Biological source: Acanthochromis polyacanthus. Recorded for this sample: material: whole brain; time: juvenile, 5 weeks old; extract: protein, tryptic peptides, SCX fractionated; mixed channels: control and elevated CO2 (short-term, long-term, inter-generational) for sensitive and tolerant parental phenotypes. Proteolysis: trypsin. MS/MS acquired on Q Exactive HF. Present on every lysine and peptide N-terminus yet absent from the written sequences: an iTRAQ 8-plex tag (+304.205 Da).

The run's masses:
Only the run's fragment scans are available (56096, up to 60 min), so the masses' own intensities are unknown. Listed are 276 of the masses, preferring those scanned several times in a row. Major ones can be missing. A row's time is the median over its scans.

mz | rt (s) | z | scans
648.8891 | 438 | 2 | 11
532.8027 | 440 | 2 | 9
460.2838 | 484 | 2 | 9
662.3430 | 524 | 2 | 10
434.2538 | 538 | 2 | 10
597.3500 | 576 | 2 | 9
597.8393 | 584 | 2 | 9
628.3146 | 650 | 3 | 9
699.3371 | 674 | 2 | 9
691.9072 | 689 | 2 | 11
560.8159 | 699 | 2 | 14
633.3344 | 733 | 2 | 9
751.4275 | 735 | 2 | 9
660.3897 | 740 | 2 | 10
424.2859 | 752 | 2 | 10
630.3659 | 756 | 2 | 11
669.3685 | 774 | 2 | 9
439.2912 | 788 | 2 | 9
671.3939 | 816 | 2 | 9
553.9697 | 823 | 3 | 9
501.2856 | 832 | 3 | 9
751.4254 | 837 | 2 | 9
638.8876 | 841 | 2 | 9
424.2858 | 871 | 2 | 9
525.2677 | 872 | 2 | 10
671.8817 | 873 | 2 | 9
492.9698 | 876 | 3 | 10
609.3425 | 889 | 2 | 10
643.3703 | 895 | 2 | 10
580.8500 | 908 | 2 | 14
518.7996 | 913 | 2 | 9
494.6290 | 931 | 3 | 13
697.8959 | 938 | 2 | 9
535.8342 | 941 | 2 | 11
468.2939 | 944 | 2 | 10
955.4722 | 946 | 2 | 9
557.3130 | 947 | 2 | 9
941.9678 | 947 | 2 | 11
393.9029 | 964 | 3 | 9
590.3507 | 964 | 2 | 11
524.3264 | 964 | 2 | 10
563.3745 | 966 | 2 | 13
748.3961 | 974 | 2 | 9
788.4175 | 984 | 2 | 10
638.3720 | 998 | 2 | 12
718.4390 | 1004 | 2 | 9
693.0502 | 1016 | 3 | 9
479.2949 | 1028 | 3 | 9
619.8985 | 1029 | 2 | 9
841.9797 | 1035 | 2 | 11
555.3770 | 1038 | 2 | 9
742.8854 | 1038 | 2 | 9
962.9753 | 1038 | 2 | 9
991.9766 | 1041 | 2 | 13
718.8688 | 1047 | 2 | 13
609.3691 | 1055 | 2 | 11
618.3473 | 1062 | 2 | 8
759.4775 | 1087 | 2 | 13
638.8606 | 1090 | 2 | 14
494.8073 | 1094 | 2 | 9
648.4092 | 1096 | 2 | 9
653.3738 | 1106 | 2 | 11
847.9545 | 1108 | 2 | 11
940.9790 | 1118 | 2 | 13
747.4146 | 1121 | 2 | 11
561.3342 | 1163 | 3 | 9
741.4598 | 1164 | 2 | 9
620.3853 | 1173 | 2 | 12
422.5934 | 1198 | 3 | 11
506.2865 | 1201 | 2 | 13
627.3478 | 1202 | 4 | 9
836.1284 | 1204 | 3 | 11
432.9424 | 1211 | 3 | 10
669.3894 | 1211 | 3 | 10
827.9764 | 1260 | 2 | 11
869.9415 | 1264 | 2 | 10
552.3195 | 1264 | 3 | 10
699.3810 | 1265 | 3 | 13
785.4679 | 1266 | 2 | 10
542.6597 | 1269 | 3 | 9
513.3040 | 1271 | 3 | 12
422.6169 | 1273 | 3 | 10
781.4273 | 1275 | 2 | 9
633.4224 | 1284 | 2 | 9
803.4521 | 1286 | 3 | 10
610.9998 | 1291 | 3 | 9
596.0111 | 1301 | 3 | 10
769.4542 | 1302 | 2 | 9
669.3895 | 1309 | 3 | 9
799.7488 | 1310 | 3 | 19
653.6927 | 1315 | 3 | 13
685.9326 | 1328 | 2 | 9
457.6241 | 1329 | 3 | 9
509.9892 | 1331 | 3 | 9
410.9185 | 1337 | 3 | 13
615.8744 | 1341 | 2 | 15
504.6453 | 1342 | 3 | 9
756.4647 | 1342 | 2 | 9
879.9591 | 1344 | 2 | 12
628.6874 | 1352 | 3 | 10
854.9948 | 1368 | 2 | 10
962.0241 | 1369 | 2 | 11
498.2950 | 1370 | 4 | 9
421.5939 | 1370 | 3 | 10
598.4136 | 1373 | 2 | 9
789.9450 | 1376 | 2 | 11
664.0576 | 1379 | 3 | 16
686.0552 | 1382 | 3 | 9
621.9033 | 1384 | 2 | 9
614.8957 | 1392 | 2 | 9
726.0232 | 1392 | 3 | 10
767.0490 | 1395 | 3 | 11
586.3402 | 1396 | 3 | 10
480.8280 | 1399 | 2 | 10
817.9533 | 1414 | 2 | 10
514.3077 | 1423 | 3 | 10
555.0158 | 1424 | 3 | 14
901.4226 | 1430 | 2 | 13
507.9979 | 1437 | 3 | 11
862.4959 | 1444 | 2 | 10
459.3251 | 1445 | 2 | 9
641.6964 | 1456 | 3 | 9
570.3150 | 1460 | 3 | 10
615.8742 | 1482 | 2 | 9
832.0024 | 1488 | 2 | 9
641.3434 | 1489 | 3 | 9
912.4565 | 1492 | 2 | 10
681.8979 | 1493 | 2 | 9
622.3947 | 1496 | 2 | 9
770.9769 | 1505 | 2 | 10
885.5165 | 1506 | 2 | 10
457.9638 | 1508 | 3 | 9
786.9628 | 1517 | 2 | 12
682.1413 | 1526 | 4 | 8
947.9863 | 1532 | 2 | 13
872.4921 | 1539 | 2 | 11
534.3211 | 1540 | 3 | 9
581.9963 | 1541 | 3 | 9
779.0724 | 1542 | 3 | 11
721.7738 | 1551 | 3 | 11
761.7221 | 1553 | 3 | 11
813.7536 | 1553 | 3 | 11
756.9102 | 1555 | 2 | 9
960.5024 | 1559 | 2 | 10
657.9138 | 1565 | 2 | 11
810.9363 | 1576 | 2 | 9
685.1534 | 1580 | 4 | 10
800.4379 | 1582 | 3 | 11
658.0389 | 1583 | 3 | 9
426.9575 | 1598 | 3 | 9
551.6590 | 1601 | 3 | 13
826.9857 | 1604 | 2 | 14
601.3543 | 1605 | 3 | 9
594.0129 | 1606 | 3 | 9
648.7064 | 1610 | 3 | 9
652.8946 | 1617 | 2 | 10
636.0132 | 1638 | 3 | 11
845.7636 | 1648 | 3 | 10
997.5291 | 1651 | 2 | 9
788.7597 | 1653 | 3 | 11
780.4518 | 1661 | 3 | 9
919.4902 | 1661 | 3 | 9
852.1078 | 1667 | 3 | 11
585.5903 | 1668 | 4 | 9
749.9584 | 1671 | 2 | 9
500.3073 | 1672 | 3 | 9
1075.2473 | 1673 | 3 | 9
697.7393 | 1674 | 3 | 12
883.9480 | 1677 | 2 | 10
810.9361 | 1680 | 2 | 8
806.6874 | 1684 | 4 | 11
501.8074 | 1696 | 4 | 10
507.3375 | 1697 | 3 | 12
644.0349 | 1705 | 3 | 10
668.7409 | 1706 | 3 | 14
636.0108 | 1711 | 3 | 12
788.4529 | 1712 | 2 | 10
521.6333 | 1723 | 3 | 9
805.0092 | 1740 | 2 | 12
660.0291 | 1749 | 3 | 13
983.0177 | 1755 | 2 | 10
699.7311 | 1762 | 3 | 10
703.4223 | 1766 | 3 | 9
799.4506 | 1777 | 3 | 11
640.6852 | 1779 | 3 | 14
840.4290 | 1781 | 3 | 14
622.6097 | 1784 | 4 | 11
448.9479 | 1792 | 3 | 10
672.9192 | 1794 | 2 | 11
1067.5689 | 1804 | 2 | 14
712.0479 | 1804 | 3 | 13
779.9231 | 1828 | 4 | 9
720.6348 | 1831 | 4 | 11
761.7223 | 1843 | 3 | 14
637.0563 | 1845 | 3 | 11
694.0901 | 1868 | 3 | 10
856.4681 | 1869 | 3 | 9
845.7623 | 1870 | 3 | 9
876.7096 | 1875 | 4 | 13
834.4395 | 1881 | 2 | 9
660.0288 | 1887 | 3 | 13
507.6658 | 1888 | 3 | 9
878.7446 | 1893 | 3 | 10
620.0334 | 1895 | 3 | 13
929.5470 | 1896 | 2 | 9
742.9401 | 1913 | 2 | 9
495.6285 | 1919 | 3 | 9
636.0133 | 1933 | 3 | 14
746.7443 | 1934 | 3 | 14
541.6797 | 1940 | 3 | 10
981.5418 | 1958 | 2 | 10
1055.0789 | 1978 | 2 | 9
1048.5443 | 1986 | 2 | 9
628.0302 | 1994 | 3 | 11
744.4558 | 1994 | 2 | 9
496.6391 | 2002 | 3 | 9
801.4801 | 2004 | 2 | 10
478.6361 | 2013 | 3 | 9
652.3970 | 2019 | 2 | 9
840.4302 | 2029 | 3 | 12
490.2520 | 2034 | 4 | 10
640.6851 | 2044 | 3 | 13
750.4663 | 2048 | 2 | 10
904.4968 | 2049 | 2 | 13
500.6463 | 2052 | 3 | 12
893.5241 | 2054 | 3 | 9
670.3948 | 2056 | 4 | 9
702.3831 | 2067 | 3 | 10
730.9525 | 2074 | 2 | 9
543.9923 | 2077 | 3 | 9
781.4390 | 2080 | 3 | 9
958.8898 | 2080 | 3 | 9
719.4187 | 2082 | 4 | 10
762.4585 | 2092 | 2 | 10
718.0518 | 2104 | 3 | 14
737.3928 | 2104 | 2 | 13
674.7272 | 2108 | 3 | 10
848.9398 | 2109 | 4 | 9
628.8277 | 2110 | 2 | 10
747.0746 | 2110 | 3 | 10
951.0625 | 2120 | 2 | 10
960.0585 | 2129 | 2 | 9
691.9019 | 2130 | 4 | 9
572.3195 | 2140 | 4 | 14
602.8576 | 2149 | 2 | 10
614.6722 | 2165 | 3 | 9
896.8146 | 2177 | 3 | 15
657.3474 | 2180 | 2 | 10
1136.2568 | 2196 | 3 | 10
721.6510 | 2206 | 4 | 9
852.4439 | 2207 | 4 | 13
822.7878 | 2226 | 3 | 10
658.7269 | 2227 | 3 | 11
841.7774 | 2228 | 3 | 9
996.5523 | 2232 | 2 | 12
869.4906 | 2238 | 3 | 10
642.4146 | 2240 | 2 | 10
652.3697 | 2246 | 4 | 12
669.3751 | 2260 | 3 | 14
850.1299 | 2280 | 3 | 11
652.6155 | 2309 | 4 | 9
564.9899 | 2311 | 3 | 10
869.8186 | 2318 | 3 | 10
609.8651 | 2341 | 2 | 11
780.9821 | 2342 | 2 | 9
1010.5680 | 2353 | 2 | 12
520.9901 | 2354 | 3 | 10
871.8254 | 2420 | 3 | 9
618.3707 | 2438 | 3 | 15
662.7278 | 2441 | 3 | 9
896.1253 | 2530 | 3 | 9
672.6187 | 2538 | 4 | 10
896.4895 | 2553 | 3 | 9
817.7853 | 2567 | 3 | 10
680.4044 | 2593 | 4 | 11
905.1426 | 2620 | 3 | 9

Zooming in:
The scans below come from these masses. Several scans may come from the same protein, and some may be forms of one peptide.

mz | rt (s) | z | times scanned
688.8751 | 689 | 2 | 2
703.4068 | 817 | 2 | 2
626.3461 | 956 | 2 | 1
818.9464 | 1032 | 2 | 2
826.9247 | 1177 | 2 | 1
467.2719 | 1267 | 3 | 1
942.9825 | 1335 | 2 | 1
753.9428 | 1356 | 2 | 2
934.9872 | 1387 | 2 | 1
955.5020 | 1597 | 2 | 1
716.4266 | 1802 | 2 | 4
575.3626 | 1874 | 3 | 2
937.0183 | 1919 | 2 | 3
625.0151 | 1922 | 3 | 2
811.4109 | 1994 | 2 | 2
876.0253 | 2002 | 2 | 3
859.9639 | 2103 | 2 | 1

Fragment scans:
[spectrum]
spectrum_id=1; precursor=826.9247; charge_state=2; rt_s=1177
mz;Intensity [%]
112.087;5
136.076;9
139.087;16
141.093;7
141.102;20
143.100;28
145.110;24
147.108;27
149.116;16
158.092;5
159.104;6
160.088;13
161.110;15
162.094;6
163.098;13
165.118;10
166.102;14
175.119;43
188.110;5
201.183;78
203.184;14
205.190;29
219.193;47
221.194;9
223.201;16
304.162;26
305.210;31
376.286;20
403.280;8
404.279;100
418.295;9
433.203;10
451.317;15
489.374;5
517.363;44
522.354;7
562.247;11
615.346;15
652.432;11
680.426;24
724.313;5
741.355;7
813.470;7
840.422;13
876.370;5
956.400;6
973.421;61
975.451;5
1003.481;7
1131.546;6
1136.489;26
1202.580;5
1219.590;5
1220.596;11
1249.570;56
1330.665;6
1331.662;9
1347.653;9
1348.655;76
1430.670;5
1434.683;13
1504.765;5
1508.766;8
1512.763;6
Marked peaks:
112.087	imm. R-NH3
136.076	imm. Y
158.092	y1-NH3+
175.119	y1+
304.162	y2+
305.210	intact tag
376.286	a1+
404.279	b1+
433.203	y3+
489.374	a2+
517.363	b2+
562.247	y4+
652.432	a3+
680.426	b3+
876.370	y7+
956.400	y8-NH3+
973.421	y8+
1136.489	y9+
1249.570	y10+
Rank 1: VLYPANEEEER
Estimated confidence: confident, 99%

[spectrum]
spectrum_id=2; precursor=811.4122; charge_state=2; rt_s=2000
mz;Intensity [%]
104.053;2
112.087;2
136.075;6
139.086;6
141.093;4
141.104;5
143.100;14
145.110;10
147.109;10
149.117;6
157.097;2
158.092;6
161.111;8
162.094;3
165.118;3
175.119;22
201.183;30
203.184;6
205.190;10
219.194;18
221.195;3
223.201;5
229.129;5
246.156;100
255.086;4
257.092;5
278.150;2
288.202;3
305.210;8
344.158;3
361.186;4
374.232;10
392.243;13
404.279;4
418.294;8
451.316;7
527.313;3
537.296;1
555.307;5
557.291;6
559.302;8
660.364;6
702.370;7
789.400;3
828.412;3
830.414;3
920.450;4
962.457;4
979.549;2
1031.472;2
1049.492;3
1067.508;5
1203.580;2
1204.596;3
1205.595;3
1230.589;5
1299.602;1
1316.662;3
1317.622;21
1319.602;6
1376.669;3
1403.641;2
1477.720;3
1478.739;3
Marked peaks:
104.053	imm. M
112.087	imm. R-NH3
136.075	imm. Y
158.092	y1-NH3+
175.119	y1+
229.129	y2-NH3+
246.156	y2+
305.210	intact tag
344.158	y3-NH3+
361.186	y3+
392.243	b1+
527.313	a2+
537.296	b2-H2O+
555.307	b2+
660.364	y6+
702.370	b3+
789.400	y7+
920.450	y8+
962.457	b5+
1031.472	b6-H2O+
1049.492	b6+
1067.508	y9+
1230.589	y10+
1376.669	b9+
Rank 1: SYFMESLVDAR
Estimated confidence: confident, 99%

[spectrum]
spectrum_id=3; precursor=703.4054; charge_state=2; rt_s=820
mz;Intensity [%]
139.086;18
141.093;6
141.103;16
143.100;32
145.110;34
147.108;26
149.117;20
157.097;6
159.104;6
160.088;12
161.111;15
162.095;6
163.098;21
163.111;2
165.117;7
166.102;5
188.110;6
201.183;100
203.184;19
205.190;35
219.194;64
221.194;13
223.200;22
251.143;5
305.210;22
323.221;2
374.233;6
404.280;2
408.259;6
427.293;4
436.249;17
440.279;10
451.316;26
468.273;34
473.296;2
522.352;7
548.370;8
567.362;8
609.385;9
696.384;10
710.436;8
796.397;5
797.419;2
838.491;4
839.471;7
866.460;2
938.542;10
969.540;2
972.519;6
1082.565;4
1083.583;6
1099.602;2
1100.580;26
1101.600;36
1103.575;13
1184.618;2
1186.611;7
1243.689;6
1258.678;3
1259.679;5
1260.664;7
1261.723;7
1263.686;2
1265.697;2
Marked peaks:
305.210	intact tag
440.279	a1+
451.316	y1+
468.273	b1+
522.352	y2+
609.385	y3+
696.384	b3+
710.436	y4+
839.471	y5+
938.542	y6+
Rank 1: YVETSAK
Estimated confidence: fairly confident, 90%

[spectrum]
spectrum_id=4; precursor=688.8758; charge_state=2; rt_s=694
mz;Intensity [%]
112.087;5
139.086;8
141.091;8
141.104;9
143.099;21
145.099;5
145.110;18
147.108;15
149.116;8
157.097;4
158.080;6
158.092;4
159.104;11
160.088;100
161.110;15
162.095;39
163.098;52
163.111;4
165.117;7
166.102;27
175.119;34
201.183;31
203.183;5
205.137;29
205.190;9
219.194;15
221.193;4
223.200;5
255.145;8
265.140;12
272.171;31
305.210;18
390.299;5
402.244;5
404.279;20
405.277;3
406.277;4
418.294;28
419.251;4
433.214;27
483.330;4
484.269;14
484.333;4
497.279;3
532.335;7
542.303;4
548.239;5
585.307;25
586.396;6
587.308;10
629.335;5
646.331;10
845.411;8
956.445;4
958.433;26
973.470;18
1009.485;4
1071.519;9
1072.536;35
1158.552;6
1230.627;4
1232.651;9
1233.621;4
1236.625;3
Marked peaks:
112.087	imm. R-NH3
158.092	y1-NH3+
175.119	y1+
255.145	y2-NH3+
272.171	y2+
305.210	intact tag
404.279	b1+
532.335	b2+
629.335	y6+
845.411	y8+
956.445	y9-NH3+
973.470	y9+
Rank 1: VQSEVNSGPR
Estimated confidence: confident, 99%

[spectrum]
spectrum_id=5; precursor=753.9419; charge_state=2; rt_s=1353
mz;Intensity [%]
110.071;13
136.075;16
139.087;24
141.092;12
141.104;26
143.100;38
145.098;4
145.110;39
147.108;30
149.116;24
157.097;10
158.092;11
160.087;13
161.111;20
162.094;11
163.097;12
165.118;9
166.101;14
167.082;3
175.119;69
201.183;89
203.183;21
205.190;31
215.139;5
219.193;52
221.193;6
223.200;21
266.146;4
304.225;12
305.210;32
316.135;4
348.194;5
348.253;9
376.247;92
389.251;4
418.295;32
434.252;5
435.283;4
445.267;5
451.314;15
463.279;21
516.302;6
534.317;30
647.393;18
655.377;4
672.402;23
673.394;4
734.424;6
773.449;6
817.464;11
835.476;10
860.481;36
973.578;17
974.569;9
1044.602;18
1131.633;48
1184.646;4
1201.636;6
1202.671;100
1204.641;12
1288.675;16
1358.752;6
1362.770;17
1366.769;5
Marked peaks:
158.092	y1-NH3+
175.119	y1+
305.210	intact tag
348.253	a1+
376.247	b1+
389.251	y3+
435.283	a2+
445.267	b2-H2O+
463.279	b2+
516.302	b3-H2O+
534.317	b3+
647.393	b4+
655.377	y6-NH3+
672.402	y6+
734.424	b5+
773.449	y7+
817.464	b6-H2O+
835.476	b6+
860.481	y8+
973.578	y9+
1044.602	y10+
1131.633	y11+
Rank 1: ASAISTPSVTLR
Estimated confidence: confident, 99%

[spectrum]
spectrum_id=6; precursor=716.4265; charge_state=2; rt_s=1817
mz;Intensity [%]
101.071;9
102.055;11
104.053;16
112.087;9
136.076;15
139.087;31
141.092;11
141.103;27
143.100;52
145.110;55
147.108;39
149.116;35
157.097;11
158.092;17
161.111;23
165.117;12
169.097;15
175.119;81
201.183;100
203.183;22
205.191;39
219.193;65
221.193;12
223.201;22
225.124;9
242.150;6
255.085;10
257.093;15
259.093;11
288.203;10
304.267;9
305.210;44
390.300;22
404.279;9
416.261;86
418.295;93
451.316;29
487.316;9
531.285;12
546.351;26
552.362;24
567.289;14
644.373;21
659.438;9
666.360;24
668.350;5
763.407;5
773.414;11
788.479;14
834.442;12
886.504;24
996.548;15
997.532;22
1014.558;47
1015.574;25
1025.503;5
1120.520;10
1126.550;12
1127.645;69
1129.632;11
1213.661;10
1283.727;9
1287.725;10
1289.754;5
Marked peaks:
101.071	imm. Q
102.055	imm. E
112.087	imm. R-NH3
158.092	y1-NH3+
175.119	y1+
288.203	y2+
305.210	intact tag
390.300	a1+
416.261	y3+
418.295	b1+
531.285	y4+
546.351	b2+
644.373	y5+
659.438	b3+
773.414	y6+
788.479	b4+
886.504	y7+
996.548	y8-H2O+
997.532	y8-NH3+
1014.558	y8+
Rank 1: IQLELDQLR
Estimated confidence: confident, 99%

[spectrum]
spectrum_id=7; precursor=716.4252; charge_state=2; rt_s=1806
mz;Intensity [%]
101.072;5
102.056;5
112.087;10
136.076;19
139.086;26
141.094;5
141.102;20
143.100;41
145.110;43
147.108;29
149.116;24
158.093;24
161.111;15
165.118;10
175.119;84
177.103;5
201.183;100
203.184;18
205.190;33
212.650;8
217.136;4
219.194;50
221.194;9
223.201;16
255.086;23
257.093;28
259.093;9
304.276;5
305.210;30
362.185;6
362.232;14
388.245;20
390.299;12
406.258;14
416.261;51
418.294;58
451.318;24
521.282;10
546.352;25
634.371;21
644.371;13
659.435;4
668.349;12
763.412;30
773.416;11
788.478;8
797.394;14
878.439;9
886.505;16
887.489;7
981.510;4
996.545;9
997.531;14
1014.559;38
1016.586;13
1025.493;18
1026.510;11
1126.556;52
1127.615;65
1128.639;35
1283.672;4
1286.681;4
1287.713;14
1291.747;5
Same precursor as scan 6 and at about the same time. The peaks in common include scan 6's b3+, b4+, y1+, y3+, y5+, y6+, y7+ and y8+.
Marked peaks:
101.072	imm. Q
102.056	imm. E
112.087	imm. R-NH3
158.093	y1-NH3+
175.119	y1+
305.210	intact tag
390.299	a1+
416.261	y3+
418.294	b1+
546.352	b2+
644.371	y5+
659.435	b3+
773.416	y6+
788.478	b4+
886.505	y7+
996.545	y8-H2O+
997.531	y8-NH3+
1014.559	y8+
1016.586	b6+
1127.615	b7-NH3+
Rank 1: IQLELDQLR
Estimated confidence: confident, 99%
Probably mixed in: TFDEIAAGFR (2+, m/z 715.88): y5+ 521.282, y7+ 763.412, b4+ 797.394, y8+ 878.439, b6+ 981.510

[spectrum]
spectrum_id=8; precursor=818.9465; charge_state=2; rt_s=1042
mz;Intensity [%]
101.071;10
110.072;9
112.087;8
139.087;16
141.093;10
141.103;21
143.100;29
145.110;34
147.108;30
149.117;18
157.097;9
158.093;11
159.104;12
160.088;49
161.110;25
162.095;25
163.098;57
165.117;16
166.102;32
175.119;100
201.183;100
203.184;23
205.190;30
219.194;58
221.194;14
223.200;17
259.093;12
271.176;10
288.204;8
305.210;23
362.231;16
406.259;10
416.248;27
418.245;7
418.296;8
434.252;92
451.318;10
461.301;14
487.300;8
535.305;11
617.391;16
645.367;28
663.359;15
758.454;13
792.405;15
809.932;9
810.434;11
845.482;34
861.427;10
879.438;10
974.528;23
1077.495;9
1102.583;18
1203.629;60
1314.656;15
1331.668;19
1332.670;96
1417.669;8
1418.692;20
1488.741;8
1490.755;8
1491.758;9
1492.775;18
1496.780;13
Marked peaks:
101.071	imm. Q
112.087	imm. R-NH3
158.093	y1-NH3+
175.119	y1+
271.176	y2-NH3+
288.204	y2+
305.210	intact tag
406.259	a1+
434.252	b1+
487.300	y4+
535.305	b2+
645.367	y6+
663.359	b3+
758.454	y7+
792.405	b4+
809.932	p-H2O++
810.434	p-NH3++
845.482	y8+
861.427	b5-H2O+
879.438	b5+
974.528	y9+
1102.583	y10+
1203.629	y11+
1331.668	b10-H2O+
1332.670	b10-NH3+
Rank 1: ETQESLGTAQLR
Estimated confidence: confident, 99%

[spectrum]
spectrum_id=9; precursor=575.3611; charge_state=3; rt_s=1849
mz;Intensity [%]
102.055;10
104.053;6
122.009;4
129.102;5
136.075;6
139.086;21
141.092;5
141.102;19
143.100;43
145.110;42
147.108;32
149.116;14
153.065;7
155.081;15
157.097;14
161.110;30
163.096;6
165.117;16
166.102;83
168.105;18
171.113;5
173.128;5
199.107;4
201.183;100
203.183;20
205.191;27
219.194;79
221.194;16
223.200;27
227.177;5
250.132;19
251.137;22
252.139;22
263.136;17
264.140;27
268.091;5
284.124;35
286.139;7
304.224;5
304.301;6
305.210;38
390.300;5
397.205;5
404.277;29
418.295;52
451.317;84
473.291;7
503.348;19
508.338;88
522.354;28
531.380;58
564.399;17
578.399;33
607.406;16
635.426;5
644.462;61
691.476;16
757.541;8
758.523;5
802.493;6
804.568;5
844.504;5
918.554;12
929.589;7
Marked peaks:
286.139	LGD internal
305.210	intact tag
390.300	a1+
418.295	b1+
451.317	y1+
508.338	y2+
531.380	b2+
607.406	y3+
644.462	b3+
757.541	b4+
929.589	b6+
Rank 1: IILLGDSTVGK
Estimated confidence: confident, 99%

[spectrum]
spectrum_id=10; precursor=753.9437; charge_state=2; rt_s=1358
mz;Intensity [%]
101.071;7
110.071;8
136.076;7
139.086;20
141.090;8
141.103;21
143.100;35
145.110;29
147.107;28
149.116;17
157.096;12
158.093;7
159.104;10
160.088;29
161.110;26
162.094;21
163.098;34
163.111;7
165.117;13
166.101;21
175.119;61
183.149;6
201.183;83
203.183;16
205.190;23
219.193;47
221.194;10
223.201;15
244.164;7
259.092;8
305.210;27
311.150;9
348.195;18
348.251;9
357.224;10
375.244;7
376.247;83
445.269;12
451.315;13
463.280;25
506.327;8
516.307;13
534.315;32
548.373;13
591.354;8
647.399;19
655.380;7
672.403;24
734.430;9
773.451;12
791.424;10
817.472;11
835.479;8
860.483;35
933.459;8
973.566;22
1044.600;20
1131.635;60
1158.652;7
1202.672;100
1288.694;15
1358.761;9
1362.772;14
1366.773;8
Same precursor as scan 5 and at about the same time. Recurring here: scan 5's b6+, y1+, y6+, y7+, y8+, y9+, y10+ and y11+.
Marked peaks:
158.093	y1-NH3+
175.119	y1+
305.210	intact tag
348.251	a1+
376.247	b1+
445.269	b2-H2O+
463.280	b2+
506.327	a3+
516.307	b3-H2O+
534.315	b3+
647.399	b4+
655.380	y6-NH3+
672.403	y6+
734.430	b5+
773.451	y7+
817.472	b6-H2O+
835.479	b6+
860.483	y8+
973.566	y9+
1044.600	y10+
1131.635	y11+
Rank 1: ASAISTPSVTLR
Estimated confidence: confident, 99%

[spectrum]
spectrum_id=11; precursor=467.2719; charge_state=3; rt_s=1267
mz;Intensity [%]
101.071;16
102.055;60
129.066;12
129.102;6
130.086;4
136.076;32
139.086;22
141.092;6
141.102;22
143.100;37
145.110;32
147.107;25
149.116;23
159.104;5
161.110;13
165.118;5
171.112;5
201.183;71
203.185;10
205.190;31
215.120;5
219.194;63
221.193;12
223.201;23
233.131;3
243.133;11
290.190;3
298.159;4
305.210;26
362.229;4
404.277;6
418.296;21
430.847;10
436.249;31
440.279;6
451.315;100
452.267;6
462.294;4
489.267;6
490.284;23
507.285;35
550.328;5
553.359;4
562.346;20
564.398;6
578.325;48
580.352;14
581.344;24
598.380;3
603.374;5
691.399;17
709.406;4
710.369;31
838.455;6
Marked peaks:
102.055	imm. E
305.210	intact tag
436.249	b1+
451.315	y1+
489.267	b2-H2O+
507.285	b2+
550.328	a3+
562.346	y2-H2O+
578.325	b3+
580.352	y2+
691.399	b4+
709.406	y3+
Rank 1: MAALEEK
Estimated confidence: confident, 99%

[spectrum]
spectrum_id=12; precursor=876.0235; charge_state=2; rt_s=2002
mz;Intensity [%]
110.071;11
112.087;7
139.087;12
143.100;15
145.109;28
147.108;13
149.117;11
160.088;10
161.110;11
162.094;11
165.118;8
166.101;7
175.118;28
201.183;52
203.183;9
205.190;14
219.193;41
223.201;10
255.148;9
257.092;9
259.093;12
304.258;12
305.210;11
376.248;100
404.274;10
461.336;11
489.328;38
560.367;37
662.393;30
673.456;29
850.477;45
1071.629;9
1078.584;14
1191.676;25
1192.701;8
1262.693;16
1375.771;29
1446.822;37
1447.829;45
Marked peaks:
112.087	imm. R-NH3
175.118	y1+
255.148	y2-NH3+
305.210	intact tag
376.248	b1+
461.336	a2+
489.328	b2+
560.367	b3+
662.393	y6+
673.456	b4+
850.477	y8+
1071.629	b8-H2O+
1078.584	y10+
1191.676	y11+
1262.693	y12+
1375.771	y13+
Rank 1: ALALIDSTPPPVPR
Estimated confidence: confident, 99%

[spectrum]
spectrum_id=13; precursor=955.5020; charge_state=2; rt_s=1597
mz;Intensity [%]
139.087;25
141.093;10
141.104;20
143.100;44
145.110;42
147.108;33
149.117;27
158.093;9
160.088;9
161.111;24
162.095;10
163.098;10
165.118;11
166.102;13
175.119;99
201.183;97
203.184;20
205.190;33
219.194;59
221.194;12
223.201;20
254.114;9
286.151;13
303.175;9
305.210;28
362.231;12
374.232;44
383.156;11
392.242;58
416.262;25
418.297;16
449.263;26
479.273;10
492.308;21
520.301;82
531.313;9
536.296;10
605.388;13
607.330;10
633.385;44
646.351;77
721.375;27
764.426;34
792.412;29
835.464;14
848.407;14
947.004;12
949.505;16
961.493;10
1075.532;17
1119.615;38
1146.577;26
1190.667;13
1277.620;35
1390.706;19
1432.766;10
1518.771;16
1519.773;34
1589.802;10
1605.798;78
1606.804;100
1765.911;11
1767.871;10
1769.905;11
Marked peaks:
158.093	y1-NH3+
175.119	y1+
286.151	y2-NH3+
303.175	y2+
305.210	intact tag
392.242	b1+
416.262	y3+
449.263	b2+
492.308	a3+
520.301	b3+
605.388	a4+
633.385	b4+
646.351	y5+
764.426	b5+
835.464	b6+
848.407	y7+
949.505	b7+
961.493	y8+
1075.532	y9+
1146.577	y10+
1277.620	y11+
1390.706	y12+
1518.771	y14+
1589.802	b13-H2O+
Rank 1: SGAIMANLSDTEIQR
Estimated confidence: confident, 99%

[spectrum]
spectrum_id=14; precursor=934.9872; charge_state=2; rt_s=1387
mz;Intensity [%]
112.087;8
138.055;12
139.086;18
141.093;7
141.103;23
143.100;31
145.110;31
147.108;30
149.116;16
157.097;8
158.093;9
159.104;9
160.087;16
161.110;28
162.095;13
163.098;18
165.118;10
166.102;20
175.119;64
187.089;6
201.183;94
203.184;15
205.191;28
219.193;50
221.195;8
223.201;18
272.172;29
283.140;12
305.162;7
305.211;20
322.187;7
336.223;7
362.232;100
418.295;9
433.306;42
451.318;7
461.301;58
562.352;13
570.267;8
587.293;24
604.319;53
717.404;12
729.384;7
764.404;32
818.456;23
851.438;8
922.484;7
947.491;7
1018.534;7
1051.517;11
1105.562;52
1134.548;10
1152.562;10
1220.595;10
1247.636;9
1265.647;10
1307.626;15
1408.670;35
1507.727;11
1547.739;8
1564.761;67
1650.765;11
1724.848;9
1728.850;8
Marked peaks:
112.087	imm. R-NH3
158.093	y1-NH3+
175.119	y1+
283.140	PAN internal
305.162	y2-NH3+
305.211	intact tag
322.187	y2+
362.232	b1+
433.306	a2+
461.301	b2+
562.352	b3+
587.293	y5-NH3+
604.319	y5+
717.404	y6+
764.404	b5+
818.456	y7+
851.438	b6+
922.484	b7+
947.491	y8+
1018.534	y9+
1051.517	b8+
1105.562	y10+
1134.548	b9-H2O+
1152.562	b9+
1220.595	y11+
1247.636	b10-H2O+
1265.647	b10+
1307.626	y12+
1408.670	y13+
1507.727	y14+
Rank 1: GVTSDSAETLPANFR
Estimated confidence: confident, 99%

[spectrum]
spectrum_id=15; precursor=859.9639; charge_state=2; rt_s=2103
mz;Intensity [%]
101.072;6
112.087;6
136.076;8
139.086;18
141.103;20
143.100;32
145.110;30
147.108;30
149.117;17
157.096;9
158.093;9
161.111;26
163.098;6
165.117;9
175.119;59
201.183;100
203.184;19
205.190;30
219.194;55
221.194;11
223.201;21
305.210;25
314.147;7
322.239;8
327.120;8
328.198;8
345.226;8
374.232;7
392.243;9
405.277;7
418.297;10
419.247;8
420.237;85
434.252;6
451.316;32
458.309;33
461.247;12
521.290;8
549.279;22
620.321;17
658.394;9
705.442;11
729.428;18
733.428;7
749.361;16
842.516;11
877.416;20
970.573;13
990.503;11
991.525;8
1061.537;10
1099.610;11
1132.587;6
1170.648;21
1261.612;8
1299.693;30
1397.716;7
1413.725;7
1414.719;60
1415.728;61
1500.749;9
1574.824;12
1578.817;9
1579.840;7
Marked peaks:
101.072	imm. Q
112.087	imm. R-NH3
158.093	y1-NH3+
175.119	y1+
305.210	intact tag
328.198	y3-NH3+
345.226	y3+
392.243	a1+
420.237	b1+
458.309	y4+
521.290	a2+
549.279	b2+
620.321	b3+
658.394	y6+
729.428	y7+
749.361	b4+
842.516	y8+
877.416	b5+
970.573	y9+
990.503	b6+
1061.537	b7+
1099.610	y10+
1132.587	b8+
1170.648	y11+
1261.612	b9+
1299.693	y12+
1413.725	b11-H2O+
1414.719	b11-NH3+
1415.728	b11-NH3+ isotope
Rank 1: DEAEQLAAELGIR
Estimated confidence: confident, 99%

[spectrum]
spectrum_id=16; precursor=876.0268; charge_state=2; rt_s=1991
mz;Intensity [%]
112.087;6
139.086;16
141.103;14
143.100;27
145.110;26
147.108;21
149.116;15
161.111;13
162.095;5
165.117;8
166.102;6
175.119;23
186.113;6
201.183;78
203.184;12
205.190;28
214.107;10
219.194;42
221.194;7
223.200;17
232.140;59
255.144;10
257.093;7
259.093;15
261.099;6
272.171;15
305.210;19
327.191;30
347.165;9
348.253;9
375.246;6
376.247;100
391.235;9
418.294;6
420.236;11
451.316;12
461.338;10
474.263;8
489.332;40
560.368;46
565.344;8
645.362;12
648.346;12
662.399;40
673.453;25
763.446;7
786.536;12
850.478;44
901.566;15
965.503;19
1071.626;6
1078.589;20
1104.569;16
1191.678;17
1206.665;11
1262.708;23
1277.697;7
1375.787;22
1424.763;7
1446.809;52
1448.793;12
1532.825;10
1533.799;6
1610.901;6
Same precursor as scan 12 and at about the same time. Recurring here: that scan's b4+, y1+, y6+, y8+, y10+, y11+, y12+ and y13+.
Marked peaks:
112.087	imm. R-NH3
175.119	y1+
255.144	y2-NH3+
272.171	y2+
305.210	intact tag
348.253	a1+
376.247	b1+
391.235	PPPV internal
461.338	a2+
489.332	b2+
560.368	b3+
565.344	y5+
662.399	y6+
673.453	b4+
763.446	y7+
786.536	b5+
850.478	y8+
901.566	b6+
965.503	y9+
1071.626	b8-H2O+
1078.589	y10+
1191.678	y11+
1262.708	y12+
1375.787	y13+
Rank 1: ALALIDSTPPPVPR
Estimated confidence: fairly confident, 90%

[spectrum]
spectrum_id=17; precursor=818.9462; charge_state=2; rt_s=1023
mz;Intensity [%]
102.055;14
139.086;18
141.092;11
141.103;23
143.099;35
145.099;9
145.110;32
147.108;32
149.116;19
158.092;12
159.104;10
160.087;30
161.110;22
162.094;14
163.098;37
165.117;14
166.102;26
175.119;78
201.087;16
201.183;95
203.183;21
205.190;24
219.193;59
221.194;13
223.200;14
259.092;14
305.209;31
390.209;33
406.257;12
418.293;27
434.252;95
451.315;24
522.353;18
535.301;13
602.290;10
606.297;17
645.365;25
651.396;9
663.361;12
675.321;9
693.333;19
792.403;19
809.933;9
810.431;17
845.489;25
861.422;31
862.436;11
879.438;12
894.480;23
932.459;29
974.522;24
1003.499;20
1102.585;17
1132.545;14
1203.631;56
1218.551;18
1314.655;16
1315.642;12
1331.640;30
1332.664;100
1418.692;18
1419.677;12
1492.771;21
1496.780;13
The same precursor as scan 8 and at about the same time. Recurring here: scan 8's b4+, b5+, y1+, y6+, y8+, y9+, y10+ and y11+.
Marked peaks:
102.055	imm. E
158.092	y1-NH3+
175.119	y1+
305.209	intact tag
406.257	a1+
434.252	b1+
535.301	b2+
645.365	y6+
663.361	b3+
792.403	b4+
809.933	p-H2O++
810.431	p-NH3++
845.489	y8+
861.422	b5-H2O+
879.438	b5+
974.522	y9+
1102.585	y10+
1203.631	y11+
1332.664	b10-NH3+
Rank 1: ETQESLGTAQLR
Estimated confidence: confident, 99%

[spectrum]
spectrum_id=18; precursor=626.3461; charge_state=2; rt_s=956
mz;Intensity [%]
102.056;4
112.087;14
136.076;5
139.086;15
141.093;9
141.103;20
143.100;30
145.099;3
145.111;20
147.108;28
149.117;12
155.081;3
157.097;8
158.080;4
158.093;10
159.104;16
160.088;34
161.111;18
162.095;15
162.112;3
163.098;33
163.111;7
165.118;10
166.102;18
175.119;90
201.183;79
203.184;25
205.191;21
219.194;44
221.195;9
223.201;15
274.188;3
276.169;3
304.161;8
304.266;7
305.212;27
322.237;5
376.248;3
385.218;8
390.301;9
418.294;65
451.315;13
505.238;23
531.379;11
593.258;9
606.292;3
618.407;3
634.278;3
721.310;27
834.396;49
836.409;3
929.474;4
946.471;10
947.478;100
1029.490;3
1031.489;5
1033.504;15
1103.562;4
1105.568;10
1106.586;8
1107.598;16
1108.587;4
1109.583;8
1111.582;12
Marked peaks:
102.056	imm. E
112.087	imm. R-NH3
158.093	y1-NH3+
175.119	y1+
304.161	y2+
305.212	intact tag
390.301	a1+
418.294	b1+
505.238	y4+
531.379	b2+
618.407	b3+
634.278	y5+
721.310	y6+
834.396	y7+
Rank 1: LLSESNER
Estimated confidence: confident, 99%

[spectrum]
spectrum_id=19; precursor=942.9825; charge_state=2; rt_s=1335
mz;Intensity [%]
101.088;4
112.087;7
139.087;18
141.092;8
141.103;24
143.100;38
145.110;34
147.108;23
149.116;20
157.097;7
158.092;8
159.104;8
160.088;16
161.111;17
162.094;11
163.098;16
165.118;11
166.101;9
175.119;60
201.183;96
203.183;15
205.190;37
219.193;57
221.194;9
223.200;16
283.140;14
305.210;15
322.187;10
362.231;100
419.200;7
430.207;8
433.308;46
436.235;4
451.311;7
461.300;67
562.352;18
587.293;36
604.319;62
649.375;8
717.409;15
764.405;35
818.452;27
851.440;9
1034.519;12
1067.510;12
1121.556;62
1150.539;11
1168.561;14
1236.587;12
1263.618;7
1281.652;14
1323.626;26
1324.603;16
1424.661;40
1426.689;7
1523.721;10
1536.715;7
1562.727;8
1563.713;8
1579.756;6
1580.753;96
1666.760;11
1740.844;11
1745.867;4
Marked peaks:
112.087	imm. R-NH3
158.092	y1-NH3+
175.119	y1+
283.140	PAN internal
305.210	intact tag
322.187	y2+
362.231	b1+
419.200	y3-NH3+
430.207	PANF internal
433.308	a2+
436.235	y3+
461.300	b2+
562.352	b3+
587.293	y5-NH3+
604.319	y5+
649.375	b4+
717.409	y6+
764.405	b5+
818.452	y7+
851.440	b6+
1034.519	y9+
1067.510	b8+
1121.556	y10+
1150.539	b9-H2O+
1168.561	b9+
1236.587	y11+
1263.618	b10-H2O+
1281.652	b10+
1323.626	y12+
1424.661	y13+
1523.721	y14+
Rank 1: GVTSDSSETLPANFR
Estimated confidence: confident, 99%

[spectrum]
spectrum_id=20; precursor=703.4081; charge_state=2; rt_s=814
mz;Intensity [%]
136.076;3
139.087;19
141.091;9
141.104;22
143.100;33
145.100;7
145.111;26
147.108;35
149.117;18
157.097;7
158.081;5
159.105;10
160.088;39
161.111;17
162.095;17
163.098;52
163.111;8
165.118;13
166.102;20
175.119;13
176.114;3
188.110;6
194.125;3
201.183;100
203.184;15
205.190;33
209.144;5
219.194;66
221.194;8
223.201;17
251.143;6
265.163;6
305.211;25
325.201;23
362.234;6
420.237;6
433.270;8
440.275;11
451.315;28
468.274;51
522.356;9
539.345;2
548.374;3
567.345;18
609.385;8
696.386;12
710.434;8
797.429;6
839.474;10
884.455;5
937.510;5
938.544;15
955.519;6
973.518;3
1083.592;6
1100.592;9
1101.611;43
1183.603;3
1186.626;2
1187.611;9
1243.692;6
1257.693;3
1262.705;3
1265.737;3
The same precursor as scan 3 and at about the same time. Recurring here: that scan's b1+, b3+, y1+, y2+, y3+, y4+, y5+ and y6+.
Marked peaks:
136.076	imm. Y
305.211	intact tag
420.237	y5++
440.275	a1+
451.315	y1+
468.274	b1+
522.356	y2+
539.345	a2+
567.345	b2+
609.385	y3+
696.386	b3+
710.434	y4+
797.429	b4+
839.474	y5+
884.455	b5+
938.544	y6+
Rank 1: YVETSAK
Estimated confidence: confident, 99%

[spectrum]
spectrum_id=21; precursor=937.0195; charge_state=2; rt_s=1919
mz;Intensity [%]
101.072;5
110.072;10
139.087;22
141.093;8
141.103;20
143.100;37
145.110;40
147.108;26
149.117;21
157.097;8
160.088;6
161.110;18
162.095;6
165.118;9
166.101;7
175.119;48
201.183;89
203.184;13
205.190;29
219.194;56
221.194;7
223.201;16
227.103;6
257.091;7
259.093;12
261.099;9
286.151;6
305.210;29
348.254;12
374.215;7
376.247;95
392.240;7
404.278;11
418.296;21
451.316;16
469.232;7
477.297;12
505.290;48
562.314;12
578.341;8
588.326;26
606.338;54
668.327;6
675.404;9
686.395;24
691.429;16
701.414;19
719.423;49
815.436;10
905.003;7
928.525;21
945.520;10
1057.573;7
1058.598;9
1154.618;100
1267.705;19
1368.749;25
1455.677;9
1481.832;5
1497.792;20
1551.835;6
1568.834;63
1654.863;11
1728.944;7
Marked peaks:
101.072	imm. Q
175.119	y1+
227.103	PE internal
286.151	y2-NH3+
305.210	intact tag
348.254	a1+
374.215	y3+
376.247	b1+
469.232	PEIE internal
477.297	a2+
505.290	b2+
578.341	a3+
588.326	b3-H2O+
606.338	b3+
668.327	PEIEAQ internal
686.395	y6+
691.429	a4+
701.414	b4-H2O+
719.423	b4+
815.436	y7+
928.525	y8+
945.520	b6+
1057.573	y9+
1058.598	b7+
1154.618	y10+
1267.705	y11+
1368.749	y12+
1481.832	b11-H2O+
1497.792	y13+
Rank 1: AETLPEIEAQLAQR
Estimated confidence: confident, 99%

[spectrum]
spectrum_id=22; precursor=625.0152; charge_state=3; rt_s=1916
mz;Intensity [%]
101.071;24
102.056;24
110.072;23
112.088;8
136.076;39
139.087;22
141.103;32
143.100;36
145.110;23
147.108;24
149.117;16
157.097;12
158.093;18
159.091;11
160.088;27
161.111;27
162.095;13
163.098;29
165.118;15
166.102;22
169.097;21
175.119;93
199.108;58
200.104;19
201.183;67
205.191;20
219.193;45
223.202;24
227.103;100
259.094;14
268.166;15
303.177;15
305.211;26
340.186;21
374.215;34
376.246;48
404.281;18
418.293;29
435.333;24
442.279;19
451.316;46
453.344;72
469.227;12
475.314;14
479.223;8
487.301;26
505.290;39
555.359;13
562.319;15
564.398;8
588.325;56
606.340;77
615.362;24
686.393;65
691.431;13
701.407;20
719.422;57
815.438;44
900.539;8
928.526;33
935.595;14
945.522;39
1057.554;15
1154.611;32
The same neutral mass as scan 21, at another charge and at about the same time. Shared peaks include that scan's b6+, y1+, y3+, y6+, y7+, y8+, y9+ and y10+.
Marked peaks:
101.071	imm. Q
102.056	imm. E
112.088	imm. R-NH3
158.093	y1-NH3+
175.119	y1+
303.177	y2+
305.211	intact tag
340.186	LPE internal
374.215	y3+
376.246	b1+
469.227	PEIE internal
487.301	y4+
505.290	b2+
588.325	b3-H2O+
606.340	b3+
615.362	y5+
686.393	y6+
691.431	a4+
701.407	b4-H2O+
719.422	b4+
815.438	y7+
928.526	y8+
945.522	b6+
1057.554	y9+
1154.611	y10+
Rank 1: AETLPEIEAQLAQR
Estimated confidence: confident, 99%

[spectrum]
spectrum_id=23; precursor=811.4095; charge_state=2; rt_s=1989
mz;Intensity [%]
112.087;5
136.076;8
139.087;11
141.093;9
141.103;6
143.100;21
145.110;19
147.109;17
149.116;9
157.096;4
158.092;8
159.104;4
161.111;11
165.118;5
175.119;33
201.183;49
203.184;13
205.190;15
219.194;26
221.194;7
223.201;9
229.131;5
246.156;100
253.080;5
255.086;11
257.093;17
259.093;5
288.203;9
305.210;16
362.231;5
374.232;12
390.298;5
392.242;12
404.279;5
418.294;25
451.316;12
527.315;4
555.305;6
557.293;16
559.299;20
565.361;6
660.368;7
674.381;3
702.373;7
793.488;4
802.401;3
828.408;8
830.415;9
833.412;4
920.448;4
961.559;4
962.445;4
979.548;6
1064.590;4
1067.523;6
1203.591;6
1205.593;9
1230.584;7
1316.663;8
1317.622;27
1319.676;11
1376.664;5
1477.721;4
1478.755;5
The same precursor as scan 2 and at about the same time. The peaks in common include scan 2's b5+, b9+, y1+, y2+, y6+, y8+, y9+ and y10+.
Marked peaks:
112.087	imm. R-NH3
136.076	imm. Y
158.092	y1-NH3+
175.119	y1+
229.131	y2-NH3+
246.156	y2+
305.210	intact tag
392.242	b1+
527.315	a2+
555.305	b2+
660.368	y6+
674.381	a3+
702.373	b3+
802.401	p-H2O++
833.412	b4+
920.448	y8+
962.445	b5+
1067.523	y9+
1230.584	y10+
1376.664	b9+
Rank 1: SYFMESLVDAR
Estimated confidence: confident, 99%

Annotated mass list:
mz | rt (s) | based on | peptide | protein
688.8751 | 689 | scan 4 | VQSEVNSGPR | PTPRF interacting protein alpha 3 (A0A3Q1GW52)
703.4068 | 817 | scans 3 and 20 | YVETSAK | RAB42, member RAS oncogene family a (A0A3Q1EQT8)
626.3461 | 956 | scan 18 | LLSESNER | PTPRF interacting protein alpha 3 (A0A3Q1GW52)
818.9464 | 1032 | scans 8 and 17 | ETQESLGTAQLR | PTPRF interacting protein alpha 3 (A0A3Q1GW52)
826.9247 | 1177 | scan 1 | VLYPANEEEER | RAB42, member RAS oncogene family a (A0A3Q1EQT8)
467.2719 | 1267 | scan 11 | MAALEEK | PTPRF interacting protein alpha 3 (A0A3Q1GW52)
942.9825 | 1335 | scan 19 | GVTSDSSETLPANFR | PTPRF interacting protein alpha 3 (A0A3Q1GW52)
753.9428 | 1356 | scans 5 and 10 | ASAISTPSVTLR | PTPRF interacting protein alpha 3 (A0A3Q1GW52)
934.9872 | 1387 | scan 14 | GVTSDSAETLPANFR | a variant or close relative of PTPRF interacting protein alpha 3 (A0A3Q1GW52)
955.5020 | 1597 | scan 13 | SGAIMANLSDTEIQR | PTPRF interacting protein alpha 3 (A0A3Q1GW52)
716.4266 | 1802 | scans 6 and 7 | IQLELDQLR | PTPRF interacting protein alpha 3 (A0A3Q1GW52)
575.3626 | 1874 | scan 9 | IILLGDSTVGK | RAB42, member RAS oncogene family a (A0A3Q1EQT8)
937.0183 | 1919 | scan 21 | AETLPEIEAQLAQR | PTPRF interacting protein alpha 3 (A0A3Q1GW52)
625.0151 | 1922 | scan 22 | AETLPEIEAQLAQR | PTPRF interacting protein alpha 3 (A0A3Q1GW52)
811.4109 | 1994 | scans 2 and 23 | SYFMESLVDAR | PTPRF interacting protein alpha 3 (A0A3Q1GW52)
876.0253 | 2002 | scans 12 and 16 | ALALIDSTPPPVPR | PTPRF interacting protein alpha 3 (A0A3Q1GW52)
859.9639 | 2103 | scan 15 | DEAEQLAAELGIR | RAB42, member RAS oncogene family a (A0A3Q1EQT8)

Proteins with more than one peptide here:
- Scans 1, 3, 9, 15 and 20: 4 peptides of RAB42, member RAS oncogene family a (A0A3Q1EQT8). These scans cover residues 11-21, 136-155 and 197-207 of its 218 residues.
- Scans 2, 4, 5, 6, 7, 8, 10, 11, 12, 13, 14, 16, 17, 18, 19, 21, 22 and 23: 12 peptides of PTPRF interacting protein alpha 3 (A0A3Q1GW52) or of its close relatives.